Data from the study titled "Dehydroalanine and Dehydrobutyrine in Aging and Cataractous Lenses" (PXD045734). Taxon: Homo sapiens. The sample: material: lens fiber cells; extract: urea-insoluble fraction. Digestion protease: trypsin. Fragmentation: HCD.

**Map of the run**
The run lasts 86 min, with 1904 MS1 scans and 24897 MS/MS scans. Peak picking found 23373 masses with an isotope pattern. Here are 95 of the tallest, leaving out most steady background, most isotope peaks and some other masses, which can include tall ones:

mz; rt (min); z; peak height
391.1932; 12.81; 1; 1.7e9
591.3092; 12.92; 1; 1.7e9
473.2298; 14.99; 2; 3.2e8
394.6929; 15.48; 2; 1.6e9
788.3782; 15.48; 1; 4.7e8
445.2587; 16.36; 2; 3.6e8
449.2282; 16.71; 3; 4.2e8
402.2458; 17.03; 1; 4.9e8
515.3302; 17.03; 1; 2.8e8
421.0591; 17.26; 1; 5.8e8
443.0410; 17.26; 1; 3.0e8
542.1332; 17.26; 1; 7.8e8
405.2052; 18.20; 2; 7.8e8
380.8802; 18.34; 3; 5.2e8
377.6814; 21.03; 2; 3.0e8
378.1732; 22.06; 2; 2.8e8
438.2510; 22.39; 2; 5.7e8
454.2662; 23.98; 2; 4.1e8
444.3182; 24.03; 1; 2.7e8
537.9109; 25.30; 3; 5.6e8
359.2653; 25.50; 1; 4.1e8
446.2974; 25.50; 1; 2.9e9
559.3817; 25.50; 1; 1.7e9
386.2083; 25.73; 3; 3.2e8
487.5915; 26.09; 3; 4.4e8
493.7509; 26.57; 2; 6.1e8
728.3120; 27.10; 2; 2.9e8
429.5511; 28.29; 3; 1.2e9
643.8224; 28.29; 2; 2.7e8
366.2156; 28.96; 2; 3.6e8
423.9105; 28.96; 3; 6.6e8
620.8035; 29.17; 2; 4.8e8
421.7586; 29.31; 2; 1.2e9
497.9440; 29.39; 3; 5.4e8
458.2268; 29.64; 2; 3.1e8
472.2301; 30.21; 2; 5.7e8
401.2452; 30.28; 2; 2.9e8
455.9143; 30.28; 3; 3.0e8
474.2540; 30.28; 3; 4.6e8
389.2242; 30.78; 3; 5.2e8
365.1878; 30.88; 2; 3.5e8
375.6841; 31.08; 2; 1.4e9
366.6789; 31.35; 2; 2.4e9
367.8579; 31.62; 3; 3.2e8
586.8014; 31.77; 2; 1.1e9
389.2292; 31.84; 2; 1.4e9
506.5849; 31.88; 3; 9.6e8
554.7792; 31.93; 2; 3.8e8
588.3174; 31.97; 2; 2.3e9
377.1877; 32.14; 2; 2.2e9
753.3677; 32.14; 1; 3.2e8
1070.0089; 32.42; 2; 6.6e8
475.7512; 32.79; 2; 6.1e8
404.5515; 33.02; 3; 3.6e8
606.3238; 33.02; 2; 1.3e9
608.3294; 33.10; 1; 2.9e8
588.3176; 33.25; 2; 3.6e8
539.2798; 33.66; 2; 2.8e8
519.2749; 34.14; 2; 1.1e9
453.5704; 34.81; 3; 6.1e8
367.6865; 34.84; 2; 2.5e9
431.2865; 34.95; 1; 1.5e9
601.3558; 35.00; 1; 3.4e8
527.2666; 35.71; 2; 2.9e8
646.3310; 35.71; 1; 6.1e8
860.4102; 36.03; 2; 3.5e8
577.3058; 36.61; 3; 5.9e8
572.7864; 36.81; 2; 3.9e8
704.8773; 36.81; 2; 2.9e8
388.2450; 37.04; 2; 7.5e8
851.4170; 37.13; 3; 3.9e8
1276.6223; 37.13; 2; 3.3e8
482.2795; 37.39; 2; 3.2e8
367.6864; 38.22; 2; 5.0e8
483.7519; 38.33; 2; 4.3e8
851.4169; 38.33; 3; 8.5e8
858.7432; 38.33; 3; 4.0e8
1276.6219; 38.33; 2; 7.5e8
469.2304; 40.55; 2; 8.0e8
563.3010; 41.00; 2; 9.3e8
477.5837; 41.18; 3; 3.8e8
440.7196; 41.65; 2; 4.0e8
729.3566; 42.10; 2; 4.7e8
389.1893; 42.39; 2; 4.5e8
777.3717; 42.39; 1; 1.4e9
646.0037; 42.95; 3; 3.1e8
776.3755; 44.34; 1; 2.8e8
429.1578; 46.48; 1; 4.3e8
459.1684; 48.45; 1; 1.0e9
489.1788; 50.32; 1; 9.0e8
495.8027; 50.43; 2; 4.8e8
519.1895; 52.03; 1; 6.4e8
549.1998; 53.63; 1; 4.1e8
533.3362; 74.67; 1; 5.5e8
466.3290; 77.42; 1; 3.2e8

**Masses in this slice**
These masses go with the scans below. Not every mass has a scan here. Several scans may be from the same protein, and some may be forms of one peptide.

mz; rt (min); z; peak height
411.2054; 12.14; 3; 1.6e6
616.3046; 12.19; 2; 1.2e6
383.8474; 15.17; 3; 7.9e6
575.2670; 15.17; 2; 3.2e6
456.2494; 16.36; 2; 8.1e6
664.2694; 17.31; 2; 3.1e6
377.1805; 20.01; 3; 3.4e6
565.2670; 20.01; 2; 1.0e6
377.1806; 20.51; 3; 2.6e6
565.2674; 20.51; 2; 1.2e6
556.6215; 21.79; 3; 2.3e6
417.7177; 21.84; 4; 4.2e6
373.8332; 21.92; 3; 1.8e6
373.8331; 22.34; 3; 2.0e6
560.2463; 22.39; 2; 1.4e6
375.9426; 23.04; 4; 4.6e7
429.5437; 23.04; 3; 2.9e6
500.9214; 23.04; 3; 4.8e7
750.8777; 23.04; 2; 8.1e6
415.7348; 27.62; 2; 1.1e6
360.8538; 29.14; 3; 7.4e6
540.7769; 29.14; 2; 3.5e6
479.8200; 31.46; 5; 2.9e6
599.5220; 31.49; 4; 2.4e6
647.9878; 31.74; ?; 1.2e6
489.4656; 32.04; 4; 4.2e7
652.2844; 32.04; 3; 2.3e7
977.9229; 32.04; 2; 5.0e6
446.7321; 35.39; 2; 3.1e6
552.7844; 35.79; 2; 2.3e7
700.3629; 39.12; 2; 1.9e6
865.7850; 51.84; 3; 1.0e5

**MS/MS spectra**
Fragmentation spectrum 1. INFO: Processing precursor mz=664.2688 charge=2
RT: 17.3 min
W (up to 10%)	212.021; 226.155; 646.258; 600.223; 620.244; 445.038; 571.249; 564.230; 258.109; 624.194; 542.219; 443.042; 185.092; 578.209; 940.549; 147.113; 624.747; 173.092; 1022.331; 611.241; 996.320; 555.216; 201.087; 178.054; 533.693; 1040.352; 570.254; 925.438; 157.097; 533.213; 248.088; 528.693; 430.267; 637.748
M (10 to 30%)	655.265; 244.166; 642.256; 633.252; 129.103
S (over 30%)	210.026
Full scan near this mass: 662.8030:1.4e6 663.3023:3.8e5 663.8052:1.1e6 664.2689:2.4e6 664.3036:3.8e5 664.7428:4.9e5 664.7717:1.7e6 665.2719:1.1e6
Peptide matches: unknown

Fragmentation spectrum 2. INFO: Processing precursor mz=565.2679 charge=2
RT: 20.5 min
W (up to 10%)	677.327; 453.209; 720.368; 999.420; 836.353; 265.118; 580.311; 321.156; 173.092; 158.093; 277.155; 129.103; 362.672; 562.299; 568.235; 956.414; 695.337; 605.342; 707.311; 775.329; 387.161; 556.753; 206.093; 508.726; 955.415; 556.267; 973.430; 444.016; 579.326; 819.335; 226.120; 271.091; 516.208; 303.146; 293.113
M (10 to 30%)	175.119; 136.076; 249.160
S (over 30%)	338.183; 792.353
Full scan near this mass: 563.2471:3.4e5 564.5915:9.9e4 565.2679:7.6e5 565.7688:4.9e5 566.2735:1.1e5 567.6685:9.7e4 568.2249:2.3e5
Peptide matches:
#1 LYERDDYR, probability 0.99
Protein: Gamma-crystallin A (CRYGA, P11844)
Assignments:
mz,ion
136.08,immonium Y
158.09,y1-NH3+
175.12,y1+
249.16,a2+
265.12,int. YE-CO
277.16,b2+
293.11,int. YE
321.16,y2-NH3+
338.18,y2+
362.67,y5++
387.16,int. RDD
453.21,y3+
508.73,y7++
516.21,int. ERDD
556.27,precursor-H2O++
556.75,precursor-NH3++
562.30,b4+
568.24,y4+
677.33,b5+
707.31,y5-NH3+
775.33,b6-NH3+
792.35,b6+
836.35,y6-NH3+
955.42,b7+
999.42,y7-NH3+

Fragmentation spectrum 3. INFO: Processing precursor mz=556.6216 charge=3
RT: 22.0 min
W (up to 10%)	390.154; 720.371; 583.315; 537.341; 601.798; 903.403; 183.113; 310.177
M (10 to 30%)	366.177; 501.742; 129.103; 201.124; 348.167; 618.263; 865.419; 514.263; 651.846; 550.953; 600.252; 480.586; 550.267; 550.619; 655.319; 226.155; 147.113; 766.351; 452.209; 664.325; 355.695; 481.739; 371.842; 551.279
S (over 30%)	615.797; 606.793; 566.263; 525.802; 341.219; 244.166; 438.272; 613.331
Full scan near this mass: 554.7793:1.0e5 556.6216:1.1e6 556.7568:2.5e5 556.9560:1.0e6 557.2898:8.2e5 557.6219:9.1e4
Peptide matches:
#1 EVHHDIREDVPPPK, probability 0.99
Protein: Coxsackievirus and adenovirus receptor (CXADR, P78310)
Assignments:
mz,ion
129.10,y1-H2O+
147.11,y1+
201.12,a2+
226.16,y2-H2O+
244.17,y2+
341.22,y3+
348.17,b3-H2O+
366.18,b3+
390.15,int. HHD
438.27,y4+
480.59,y12+++
514.26,int. DIRE
525.80,y9++
537.34,y5+
550.62,precursor-H2O+++
550.95,precursor-H2O+++ M+1
566.26,b9++
583.32,y10++
600.25,b5-H2O+
606.79,b10-H2O++
615.80,b10++
618.26,b5+
651.85,y11++
655.32,b11-H2O++
664.33,b11++
720.37,y12++

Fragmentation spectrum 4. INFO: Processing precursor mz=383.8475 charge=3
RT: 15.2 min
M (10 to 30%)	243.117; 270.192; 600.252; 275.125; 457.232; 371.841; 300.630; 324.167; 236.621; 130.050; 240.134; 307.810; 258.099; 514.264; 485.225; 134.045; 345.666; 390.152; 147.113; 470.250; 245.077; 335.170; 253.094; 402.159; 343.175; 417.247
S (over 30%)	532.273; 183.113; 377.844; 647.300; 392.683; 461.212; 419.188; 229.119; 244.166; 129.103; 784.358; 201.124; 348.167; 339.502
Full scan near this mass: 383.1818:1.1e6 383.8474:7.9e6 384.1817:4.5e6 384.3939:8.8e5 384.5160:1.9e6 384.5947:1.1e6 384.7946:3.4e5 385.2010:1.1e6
Relative to scan 3, the neutral mass is about 518.32 Da lighter. Shifted by that mass, divided by the ion's charge: that scan's y11++ to 392.68 (y6++ here), y12++ to 461.21 (y7++ here), y12+++ to 307.81 (y7+++ here).
Peptide matches:
#1 EVHHDIRED, probability 0.99
Protein: Coxsackievirus and adenovirus receptor (CXADR, P78310)
Assignments:
mz,ion
134.05,y1+
201.12,a2+
229.12,b2+
243.12,b4-H2O++
245.08,y2-H2O+
253.09,int. HD
270.19,int. IR
275.13,int. HH
300.63,b5-H2O++
307.81,y7+++
348.17,b3-H2O+
377.84,precursor-H2O+++
390.15,int. HHD
392.68,y6++
402.16,y3-NH3+
419.19,y3+
461.21,y7++
485.23,b4-H2O+
514.26,y4-H2O+
532.27,y4+
600.25,b5-H2O+
647.30,y5+
784.36,y6+

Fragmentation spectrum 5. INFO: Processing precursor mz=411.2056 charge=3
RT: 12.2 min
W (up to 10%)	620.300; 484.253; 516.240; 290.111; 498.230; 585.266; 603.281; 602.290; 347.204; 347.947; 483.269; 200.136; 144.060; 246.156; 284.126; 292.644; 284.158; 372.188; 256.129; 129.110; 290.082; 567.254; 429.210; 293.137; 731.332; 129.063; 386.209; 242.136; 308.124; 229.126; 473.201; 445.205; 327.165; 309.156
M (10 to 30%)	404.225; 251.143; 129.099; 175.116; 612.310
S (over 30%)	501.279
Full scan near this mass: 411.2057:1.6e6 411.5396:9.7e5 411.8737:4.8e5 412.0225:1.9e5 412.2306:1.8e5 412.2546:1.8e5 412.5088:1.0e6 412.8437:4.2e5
Peptide matches:
#1 AKGN[+0.9840]GSSQPGTAR, probability 0.95
Protein: Ras-related protein Rab-21 (RAB21, Q9UL25)
Assignments:
mz,ion
200.14,b2+
229.13,y2-NH3+
242.14,y5-H2O++
246.16,y2+
251.14,y5++
256.13,int. PGT
293.14,b7-H2O++
327.17,int. PGTA
347.20,y3+
372.19,b4+
404.23,y4+
429.21,b5+
483.27,y5-H2O+
484.25,y5-NH3+
498.23,b6-H2O+
501.28,y5+
516.24,b6+
585.27,b7-H2O+
612.31,y6-NH3+
731.33,b8+

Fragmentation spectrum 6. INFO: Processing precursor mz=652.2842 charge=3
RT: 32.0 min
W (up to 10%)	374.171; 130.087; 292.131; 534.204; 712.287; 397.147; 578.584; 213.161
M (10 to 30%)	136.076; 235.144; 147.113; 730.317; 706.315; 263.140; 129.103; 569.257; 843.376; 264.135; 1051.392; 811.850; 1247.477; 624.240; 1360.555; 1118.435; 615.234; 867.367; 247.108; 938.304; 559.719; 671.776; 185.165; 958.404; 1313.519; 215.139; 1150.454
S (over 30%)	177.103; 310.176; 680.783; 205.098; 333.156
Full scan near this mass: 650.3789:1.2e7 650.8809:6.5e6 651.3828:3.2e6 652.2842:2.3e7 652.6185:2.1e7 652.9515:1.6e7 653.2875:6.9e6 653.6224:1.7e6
Peptide matches:
#1 GFQYVLEC[+57.0215]DHHSGDYK, probability 0.99
Protein: Beta-crystallin A4 (CRYBA4, P53673)
Assignments:
mz,ion
129.10,y1-H2O+
130.09,y1-NH3+
136.08,immonium Y
147.11,y1+
177.10,a2+
185.17,int. VL-CO
205.10,b2+
213.16,int. VL
235.14,int. YV-CO
263.14,int. YV
264.14,int. QY-CO
292.13,int. QY
310.18,y2+
333.16,b3+
397.15,int. HSGD
559.72,y9++
569.26,y5+
615.23,y10-H2O++
624.24,y10++
671.78,y11-H2O++
680.78,y11++
706.32,y6+
730.32,y12++
811.85,y13++
843.38,y7+
867.37,y14-NH3++
958.40,y8+
1118.44,y9+
1247.48,y10+
1360.56,y11+

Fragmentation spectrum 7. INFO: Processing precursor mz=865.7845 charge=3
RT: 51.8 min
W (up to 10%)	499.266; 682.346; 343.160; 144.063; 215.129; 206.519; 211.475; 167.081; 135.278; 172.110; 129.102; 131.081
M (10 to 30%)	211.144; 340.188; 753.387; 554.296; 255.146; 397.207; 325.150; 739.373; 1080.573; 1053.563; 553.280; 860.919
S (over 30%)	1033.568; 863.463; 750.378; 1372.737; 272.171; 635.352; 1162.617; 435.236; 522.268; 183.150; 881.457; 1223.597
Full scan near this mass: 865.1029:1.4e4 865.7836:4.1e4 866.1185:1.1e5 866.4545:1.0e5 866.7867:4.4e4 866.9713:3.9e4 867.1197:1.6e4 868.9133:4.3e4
Peptide matches:
#1 SALGPGAGAAQPSASPLEGLLDLSYPR, probability 0.99
Protein: CKLF-like MARVEL transmembrane domain-containing protein 7 (CMTM7, Q96FZ5)
Assignments:
mz,ion
131.08,a2+
183.15,int. PL-CO
211.14,int. PL
255.15,y2-NH3+
272.17,y2+
340.19,int. PLE
343.16,int. PSAS
397.21,int. PLEG
435.24,y3+
522.27,y4+
554.30,b7+
635.35,y5+
682.35,b9+
750.38,y6+
753.39,b10+
863.46,y7+
881.46,b11+
1033.57,y9+
1162.62,y10+
1223.60,b15+
1372.74,y12+

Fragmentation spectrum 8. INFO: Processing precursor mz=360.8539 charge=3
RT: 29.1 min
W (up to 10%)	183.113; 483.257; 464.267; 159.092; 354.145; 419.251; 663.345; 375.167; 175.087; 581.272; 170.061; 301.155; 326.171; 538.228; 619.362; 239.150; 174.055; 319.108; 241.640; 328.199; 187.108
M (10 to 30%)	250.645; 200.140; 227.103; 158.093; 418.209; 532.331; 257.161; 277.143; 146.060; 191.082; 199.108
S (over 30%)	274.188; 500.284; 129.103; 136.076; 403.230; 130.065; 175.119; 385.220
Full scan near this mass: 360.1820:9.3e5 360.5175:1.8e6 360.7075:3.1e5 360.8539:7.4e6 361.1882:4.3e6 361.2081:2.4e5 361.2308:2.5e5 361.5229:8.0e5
Peptide matches:
#1 AKW[+31.9898]YPEVR, probability 0.90
Protein: Ras-related C3 botulinum toxin substrate 1 (RAC1, P63000) (or a close relative)
Assignments:
mz,ion
136.08,immonium Y
158.09,y1-NH3+
159.09,immonium W
175.12,y1+
183.11,b2-NH3+
199.11,int. PE-CO
200.14,b2+
227.10,int. PE
241.64,y4-H2O++
250.65,y4++
257.16,y2-NH3+
274.19,y2+
326.17,int. PEV
385.22,y3-H2O+
403.23,y3+
418.21,b3+
483.26,y4-NH3+
500.28,y4+
581.27,b4+
663.35,y5+

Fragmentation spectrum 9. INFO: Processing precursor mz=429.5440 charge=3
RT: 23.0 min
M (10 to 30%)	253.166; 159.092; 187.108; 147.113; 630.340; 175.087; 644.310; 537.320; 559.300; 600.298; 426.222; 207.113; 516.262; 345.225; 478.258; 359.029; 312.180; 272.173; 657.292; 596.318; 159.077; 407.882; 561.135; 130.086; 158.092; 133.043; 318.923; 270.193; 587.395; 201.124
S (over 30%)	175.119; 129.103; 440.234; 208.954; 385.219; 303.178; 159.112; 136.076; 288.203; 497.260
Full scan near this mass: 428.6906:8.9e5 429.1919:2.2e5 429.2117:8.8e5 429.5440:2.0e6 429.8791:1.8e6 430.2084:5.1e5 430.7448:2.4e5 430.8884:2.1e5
Peptide matches:
#1 SFRPAAC[+57.0215]ANHR, probability 0.99
Protein: Beta-crystallin A4 (CRYBA4, P53673)
Assignments:
mz,ion
133.04,immonium C(cam)
158.09,y1-NH3+
175.12,y1+
207.11,a2+
312.18,y2+
426.22,y3+
497.26,y4+
559.30,b5+
600.30,y10++
630.34,b6+
657.29,y5+

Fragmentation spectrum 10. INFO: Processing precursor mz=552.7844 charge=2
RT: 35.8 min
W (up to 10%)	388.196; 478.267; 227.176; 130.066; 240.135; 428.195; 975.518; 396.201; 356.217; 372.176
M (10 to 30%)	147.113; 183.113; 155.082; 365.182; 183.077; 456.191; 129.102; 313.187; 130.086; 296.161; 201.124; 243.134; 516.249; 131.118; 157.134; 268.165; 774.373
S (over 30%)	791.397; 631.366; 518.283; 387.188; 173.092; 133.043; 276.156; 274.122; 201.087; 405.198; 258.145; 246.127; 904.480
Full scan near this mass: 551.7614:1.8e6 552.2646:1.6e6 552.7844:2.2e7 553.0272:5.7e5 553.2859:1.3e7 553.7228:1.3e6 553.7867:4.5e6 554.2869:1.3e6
Peptide matches:
#1 EALC[+57.0215]LLEEK, probability 0.99
Protein: Transmembrane protein 114 (TMEM114, B3SHH9)
Assignments:
mz,ion
129.10,y1-H2O+
130.09,y1-NH3+
133.04,immonium C(cam)
147.11,y1+
173.09,a2+
183.08,b2-H2O+
201.09,b2+
227.18,int. LL
243.13,int. LE
246.13,int. LC[+57.0215]-CO
258.15,y2-H2O+
274.12,int. LC[+57.0215]
276.16,y2+
296.16,b3-H2O+
356.22,int. LLE
372.18,int. LEE
387.19,y3-H2O+
396.20,y6++
405.20,y3+
456.19,b4-H2O+
516.25,int. C[+57.0215]LLE
518.28,y4+
631.37,y5+
774.37,y6-NH3+
791.40,y6+
904.48,y7+
975.52,y8+

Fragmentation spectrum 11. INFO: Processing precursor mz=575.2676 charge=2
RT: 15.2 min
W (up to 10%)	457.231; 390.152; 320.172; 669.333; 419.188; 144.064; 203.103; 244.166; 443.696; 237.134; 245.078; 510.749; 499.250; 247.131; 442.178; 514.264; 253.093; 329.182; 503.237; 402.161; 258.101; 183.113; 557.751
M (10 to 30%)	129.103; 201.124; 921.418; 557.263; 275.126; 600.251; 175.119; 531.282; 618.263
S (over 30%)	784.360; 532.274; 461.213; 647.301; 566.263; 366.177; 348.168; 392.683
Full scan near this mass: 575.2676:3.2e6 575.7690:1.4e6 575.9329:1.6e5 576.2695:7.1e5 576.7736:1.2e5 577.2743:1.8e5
The same neutral mass as scan 4, in a different charge state and at about the same time. Recurring here: scan 4's y3+, y4+, y5+, y6+, y6++ and y7++.
Peptide matches:
#1 EVHHDIRED, probability 0.99
Protein: Coxsackievirus and adenovirus receptor (CXADR, P78310)
Assignments:
mz,ion
201.12,a2+
237.13,int. VH
245.08,y2-H2O+
247.13,int. HH-CO
253.09,int. HD
275.13,int. HH
348.17,b3-H2O+
366.18,b3+
390.15,int. HHD
392.68,y6++
402.16,y3-NH3+
419.19,y3+
461.21,y7++
503.24,b4+
510.75,y8++
514.26,y4-H2O+
532.27,y4+
566.26,precursor-H2O++
600.25,b5-H2O+
618.26,b5+
647.30,y5+
784.36,y6+
921.42,y7+

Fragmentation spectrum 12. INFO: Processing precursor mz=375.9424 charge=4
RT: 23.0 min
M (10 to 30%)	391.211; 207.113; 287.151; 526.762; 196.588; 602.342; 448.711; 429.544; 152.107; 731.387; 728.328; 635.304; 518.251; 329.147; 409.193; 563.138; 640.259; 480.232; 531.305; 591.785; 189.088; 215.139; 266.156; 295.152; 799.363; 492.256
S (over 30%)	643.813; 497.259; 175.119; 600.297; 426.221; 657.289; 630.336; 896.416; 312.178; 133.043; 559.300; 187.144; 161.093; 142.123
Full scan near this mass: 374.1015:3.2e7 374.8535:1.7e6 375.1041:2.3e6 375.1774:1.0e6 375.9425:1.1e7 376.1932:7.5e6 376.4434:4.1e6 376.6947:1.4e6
Relative to scan 9, the neutral mass is about 214.13 Da heavier. The two peak together, so the shorter may have broken off the longer in the ion source. The peaks in common include that scan's y1+, y2+, y3+, y4+, y5+ and y10++.
Peptide matches:
#1 LTSFRPAAC[+57.0215]ANHR, probability 0.99
Protein: Beta-crystallin A4 (CRYBA4, P53673)
Assignments:
mz,ion
133.04,immonium C(cam)
161.09,int. TS-CO
175.12,y1+
187.14,a2+
189.09,int. TS
215.14,b2+
295.15,y2-NH3+
312.18,y2+
329.15,y5++
391.21,int. SFR
409.19,y3-NH3+
426.22,y3+
429.54,y11+++
448.71,y8++
480.23,y4-NH3+
492.26,int. TSFR
497.26,y4+
518.25,y9-NH3++
526.76,y9++
591.79,y10-NH3++
600.30,y10++
635.30,y11-NH3++
640.26,y5-NH3+
643.81,y11++
657.29,y5+
728.33,y6+
799.36,y7+
896.42,y8+

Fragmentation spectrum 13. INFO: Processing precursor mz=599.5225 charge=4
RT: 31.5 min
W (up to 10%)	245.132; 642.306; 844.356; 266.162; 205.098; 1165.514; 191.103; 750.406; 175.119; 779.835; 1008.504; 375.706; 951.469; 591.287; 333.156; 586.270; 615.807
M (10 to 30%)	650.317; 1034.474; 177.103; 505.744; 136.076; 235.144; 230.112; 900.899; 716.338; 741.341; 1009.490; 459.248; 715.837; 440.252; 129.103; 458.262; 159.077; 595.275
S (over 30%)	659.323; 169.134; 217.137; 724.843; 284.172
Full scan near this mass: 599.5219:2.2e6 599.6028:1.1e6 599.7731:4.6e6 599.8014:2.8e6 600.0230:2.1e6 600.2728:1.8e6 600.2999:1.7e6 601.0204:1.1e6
Against scan 6, this peptide measures about 440.23 Da heavier. Shared peaks include that scan's b2+ and b3+. Shifted by that mass, divided by the ion's charge: that scan's y2+ to 750.41 (y5+ here), y5+ to 1009.49 (y8+ here), y9++ to 779.84 (y12++ here), y10++ to 844.36 (y13++ here), y11++ to 900.90 (y14++ here).
Peptide matches:
#1 GFQYVLEC[+57.0215]DHHSGDYKHFR, probability 0.99
Protein: Beta-crystallin A4 (CRYBA4, P53673)
Assignments:
mz,ion
136.08,immonium Y
175.12,y1+
177.10,a2+
205.10,b2+
333.16,b3+
375.71,y5++
459.25,y3+
642.31,y10++
750.41,y5+
779.84,y12++
844.36,y13++
900.90,y14++
1009.49,y8+

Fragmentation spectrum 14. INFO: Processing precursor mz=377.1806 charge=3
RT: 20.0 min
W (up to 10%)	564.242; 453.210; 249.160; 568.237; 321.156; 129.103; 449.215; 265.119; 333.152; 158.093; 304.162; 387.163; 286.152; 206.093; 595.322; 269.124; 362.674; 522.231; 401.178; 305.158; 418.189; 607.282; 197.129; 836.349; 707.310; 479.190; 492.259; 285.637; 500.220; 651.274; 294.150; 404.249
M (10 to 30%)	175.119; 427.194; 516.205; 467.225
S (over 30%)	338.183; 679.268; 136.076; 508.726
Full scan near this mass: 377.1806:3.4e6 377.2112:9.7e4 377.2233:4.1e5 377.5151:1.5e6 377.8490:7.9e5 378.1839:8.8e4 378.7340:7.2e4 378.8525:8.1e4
The same neutral mass as scan 2, at another charge and at about the same time. Recurring here: scan 2's y1+, y2+, y3+, y4+, y5++ and y7++.
Peptide matches:
#1 LYERDDYR, probability 0.99
Protein: Gamma-crystallin A (CRYGA, P11844)
Assignments:
mz,ion
136.08,immonium Y
158.09,y1-NH3+
175.12,y1+
249.16,a2+
286.15,int. ER
321.16,y2-NH3+
338.18,y2+
362.67,y5++
387.16,int. RDD
401.18,int. ERD
418.19,y6-H2O++
427.19,y6++
449.22,int. YER
453.21,y3+
508.73,y7++
516.21,int. ERDD
564.24,int. YERD
568.24,y4+
707.31,y5-NH3+
836.35,y6-NH3+

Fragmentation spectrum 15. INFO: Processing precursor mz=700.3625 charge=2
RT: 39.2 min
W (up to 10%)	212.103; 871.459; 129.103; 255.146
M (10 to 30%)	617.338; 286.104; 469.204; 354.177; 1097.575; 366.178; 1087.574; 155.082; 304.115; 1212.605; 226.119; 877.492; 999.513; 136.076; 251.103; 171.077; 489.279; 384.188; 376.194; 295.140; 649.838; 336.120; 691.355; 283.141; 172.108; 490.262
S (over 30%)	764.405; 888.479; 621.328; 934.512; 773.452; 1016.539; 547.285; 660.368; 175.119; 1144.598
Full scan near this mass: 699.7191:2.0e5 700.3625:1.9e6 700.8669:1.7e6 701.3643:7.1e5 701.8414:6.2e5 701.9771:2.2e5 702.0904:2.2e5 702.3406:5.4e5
Peptide matches:
#1 TGPGAQDLLGSIN[+0.9840]R, probability 0.95
Protein: Transmembrane protein 114 (TMEM114, B3SHH9)
Assignments:
mz,ion
155.08,int. GP
175.12,y1+
212.10,int. GPG
226.12,int. PGA
283.14,int. GPGA
295.14,b4-H2O+
354.18,int. PGAQ
366.18,b5-H2O+
384.19,b5+
469.20,int. PGAQD
490.26,y4+
547.29,y5+
621.33,y12++
649.84,y13++
660.37,y6+
691.36,precursor-H2O++
773.45,y7+
871.46,y8-NH3+
888.48,y8+
999.51,y9-NH3+
1016.54,y9+
1087.57,y10+
1144.60,y11+

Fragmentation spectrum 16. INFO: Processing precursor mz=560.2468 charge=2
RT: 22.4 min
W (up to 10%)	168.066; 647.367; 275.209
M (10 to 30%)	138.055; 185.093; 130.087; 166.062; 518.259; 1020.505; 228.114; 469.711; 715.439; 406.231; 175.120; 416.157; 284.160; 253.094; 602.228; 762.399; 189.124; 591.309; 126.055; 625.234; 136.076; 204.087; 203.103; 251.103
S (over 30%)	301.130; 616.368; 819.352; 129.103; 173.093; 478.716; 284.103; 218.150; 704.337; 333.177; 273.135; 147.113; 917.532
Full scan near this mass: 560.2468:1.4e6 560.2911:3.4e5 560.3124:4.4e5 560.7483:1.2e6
Peptide matches:
#1 YHDWGGADAK, probability 0.99
Protein: Gamma-crystallin A (CRYGA, P11844)
Assignments:
mz,ion
129.10,y1-H2O+
130.09,y1-NH3+
136.08,immonium Y
147.11,y1+
218.15,y2+
253.09,int. HD
273.14,a2+
301.13,b2+
333.18,y3+
416.16,b3+
469.71,y9-H2O++
478.72,y9++
518.26,y6+
704.34,y7+

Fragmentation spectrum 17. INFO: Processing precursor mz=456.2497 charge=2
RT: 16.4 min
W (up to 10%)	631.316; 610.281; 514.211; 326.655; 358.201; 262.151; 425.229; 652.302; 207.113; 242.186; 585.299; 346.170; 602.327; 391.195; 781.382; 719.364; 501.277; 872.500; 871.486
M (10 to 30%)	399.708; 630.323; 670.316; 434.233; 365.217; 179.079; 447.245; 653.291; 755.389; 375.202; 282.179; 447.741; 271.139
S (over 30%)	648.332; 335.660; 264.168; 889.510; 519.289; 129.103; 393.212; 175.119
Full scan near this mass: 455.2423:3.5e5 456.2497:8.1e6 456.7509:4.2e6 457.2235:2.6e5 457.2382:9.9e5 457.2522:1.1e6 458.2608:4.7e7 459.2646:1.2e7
Peptide matches:
#1 KIEKTDR with a sodium ion in place of a proton (+21.982 Da) (unlocalised), probability 0.75
#2 IKEKTDR with a sodium ion in place of a proton (+21.982 Da); the site is not settled, probability 0.15
The peaks leave doubt about the order of one residue pair.
Protein: Isoform 2 of Ankyrin-3 (ANK3, Q12955-4) (or a close relative), if the peptide is right
Assignments (best match):
mz,ion
175.12,y1+
242.19,b2+
326.66,y5-H2O++
335.66,y5++
365.22,a3+
375.20,b3-H2O+
391.20,y3+
393.21,b3+
447.25,precursor-H2O++
447.74,precursor-NH3++
501.28,y4-H2O+
519.29,y4+
652.30,y5-H2O+
653.29,y5-NH3+
670.32,y5+

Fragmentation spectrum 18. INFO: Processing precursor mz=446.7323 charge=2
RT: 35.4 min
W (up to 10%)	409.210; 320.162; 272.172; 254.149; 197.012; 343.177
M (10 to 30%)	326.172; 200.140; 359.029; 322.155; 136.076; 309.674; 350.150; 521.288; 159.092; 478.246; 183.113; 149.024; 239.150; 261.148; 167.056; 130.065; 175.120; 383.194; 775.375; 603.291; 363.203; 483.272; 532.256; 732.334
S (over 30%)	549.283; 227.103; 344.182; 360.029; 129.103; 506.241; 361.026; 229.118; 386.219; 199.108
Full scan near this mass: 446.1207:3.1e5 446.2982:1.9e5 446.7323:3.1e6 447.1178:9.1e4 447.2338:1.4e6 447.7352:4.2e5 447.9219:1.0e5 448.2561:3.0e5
Peptide matches:
#1 AKWYPEV, probability 0.90
Protein: Ras-related C3 botulinum toxin substrate 1 (RAC1, P63000) (or a close relative)
Assignments:
mz,ion
136.08,immonium Y
159.09,immonium W
183.11,b2-NH3+
200.14,b2+
229.12,y2-H2O+
326.17,y3-H2O+
344.18,y3+
386.22,b3+
478.25,int. KWY
521.29,a4+
532.26,b4-NH3+
549.28,b4+
775.38,b6+

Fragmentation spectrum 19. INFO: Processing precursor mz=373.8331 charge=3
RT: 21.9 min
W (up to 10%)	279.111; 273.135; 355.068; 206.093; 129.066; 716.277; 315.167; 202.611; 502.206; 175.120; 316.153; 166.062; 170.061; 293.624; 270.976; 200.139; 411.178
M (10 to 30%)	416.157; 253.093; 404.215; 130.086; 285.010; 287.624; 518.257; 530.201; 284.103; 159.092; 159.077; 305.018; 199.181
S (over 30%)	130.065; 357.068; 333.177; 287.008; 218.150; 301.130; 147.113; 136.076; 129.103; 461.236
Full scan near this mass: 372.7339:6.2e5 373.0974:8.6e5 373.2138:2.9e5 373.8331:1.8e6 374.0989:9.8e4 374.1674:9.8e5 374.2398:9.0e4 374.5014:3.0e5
Same neutral mass as scan 16, in a different charge state and at about the same time. The peaks in common include that scan's b2+, b3+, y1+, y2+, y3+ and y6+.
Peptide matches:
#1 YHDWGGADAK, probability 0.99
Protein: Gamma-crystallin A (CRYGA, P11844)
Assignments:
mz,ion
129.07,int. GA
129.10,y1-H2O+
130.09,y1-NH3+
136.08,immonium Y
147.11,y1+
159.09,immonium W
200.14,y2-H2O+
202.61,y4++
218.15,y2+
253.09,int. HD
273.14,a2+
301.13,b2+
315.17,y3-H2O+
316.15,y3-NH3+
333.18,y3+
404.22,y4+
416.16,b3+
461.24,y5+
518.26,y6+
716.28,b6+

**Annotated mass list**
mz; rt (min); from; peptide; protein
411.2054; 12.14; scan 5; AKGN[+0.9840]GSSQPGTAR; RAB21
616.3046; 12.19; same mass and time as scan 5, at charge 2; AKGN[+0.9840]GSSQPGTAR; RAB21
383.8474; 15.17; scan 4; EVHHDIRED; CXADR
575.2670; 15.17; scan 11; EVHHDIRED; CXADR
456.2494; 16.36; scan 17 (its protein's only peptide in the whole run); KIEKTDR with a sodium ion in place of a proton (+21.982 Da); the site is not settled (uncertain); ANK3 (or a close relative), if the peptide is right (rests on one peptide)
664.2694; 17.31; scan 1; unknown; -
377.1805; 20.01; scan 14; LYERDDYR; CRYGA
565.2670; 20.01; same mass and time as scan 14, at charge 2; LYERDDYR; CRYGA
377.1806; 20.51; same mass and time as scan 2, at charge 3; LYERDDYR; CRYGA
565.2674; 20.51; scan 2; LYERDDYR; CRYGA
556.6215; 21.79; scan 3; EVHHDIREDVPPPK; CXADR
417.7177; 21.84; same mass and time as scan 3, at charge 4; EVHHDIREDVPPPK; CXADR
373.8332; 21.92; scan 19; YHDWGGADAK; CRYGA
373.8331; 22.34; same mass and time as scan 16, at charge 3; YHDWGGADAK; CRYGA
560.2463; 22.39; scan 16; YHDWGGADAK; CRYGA
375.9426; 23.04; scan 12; LTSFRPAAC[+57.0215]ANHR; CRYBA4
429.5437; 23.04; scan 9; SFRPAAC[+57.0215]ANHR; CRYBA4
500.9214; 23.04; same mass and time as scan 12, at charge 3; LTSFRPAAC[+57.0215]ANHR; CRYBA4
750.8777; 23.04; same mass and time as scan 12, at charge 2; LTSFRPAAC[+57.0215]ANHR; CRYBA4
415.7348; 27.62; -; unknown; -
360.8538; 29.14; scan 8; AKW[+31.9898]YPEVR; RAC1 (or a close relative)
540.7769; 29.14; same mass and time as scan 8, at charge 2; AKW[+31.9898]YPEVR; RAC1 (or a close relative)
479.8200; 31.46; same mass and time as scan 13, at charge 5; GFQYVLEC[+57.0215]DHHSGDYKHFR; CRYBA4
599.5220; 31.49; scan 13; GFQYVLEC[+57.0215]DHHSGDYKHFR; CRYBA4
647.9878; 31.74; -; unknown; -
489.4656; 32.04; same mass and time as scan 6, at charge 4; GFQYVLEC[+57.0215]DHHSGDYK; CRYBA4
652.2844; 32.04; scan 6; GFQYVLEC[+57.0215]DHHSGDYK; CRYBA4
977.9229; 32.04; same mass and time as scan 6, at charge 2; GFQYVLEC[+57.0215]DHHSGDYK; CRYBA4
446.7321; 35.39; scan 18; AKWYPEV; RAC1 (or a close relative)
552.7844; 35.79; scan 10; EALC[+57.0215]LLEEK; TMEM114
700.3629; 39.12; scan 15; TGPGAQDLLGSIN[+0.9840]R; TMEM114
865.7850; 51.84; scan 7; SALGPGAGAAQPSASPLEGLLDLSYPR; CMTM7

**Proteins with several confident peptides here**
- Scans 2, 14, 16 and 19: 2 peptides of Gamma-crystallin A (CRYGA, P11844). These scans cover residues 92-99 and 154-163 of its 174 residues.
- Scans 3, 4 and 11: 2 peptides of Coxsackievirus and adenovirus receptor (CXADR, P78310). These scans cover residues 272-285 of its 365 residues.
- Scans 6, 9, 12 and 13: 4 peptides of Beta-crystallin A4 (CRYBA4, P53673). These scans cover residues 91-103 and 159-177 of its 196 residues.
- Scans 8 and 18: 2 peptides of Ras-related C3 botulinum toxin substrate 1 (RAC1, P63000). These scans cover residues 95-102 of its 192 residues. Each could also come from a close relative.
- Scans 10 and 15: 2 peptides of Transmembrane protein 114 (TMEM114, B3SHH9). These scans cover residues 43-56 and 167-175 of its 223 residues.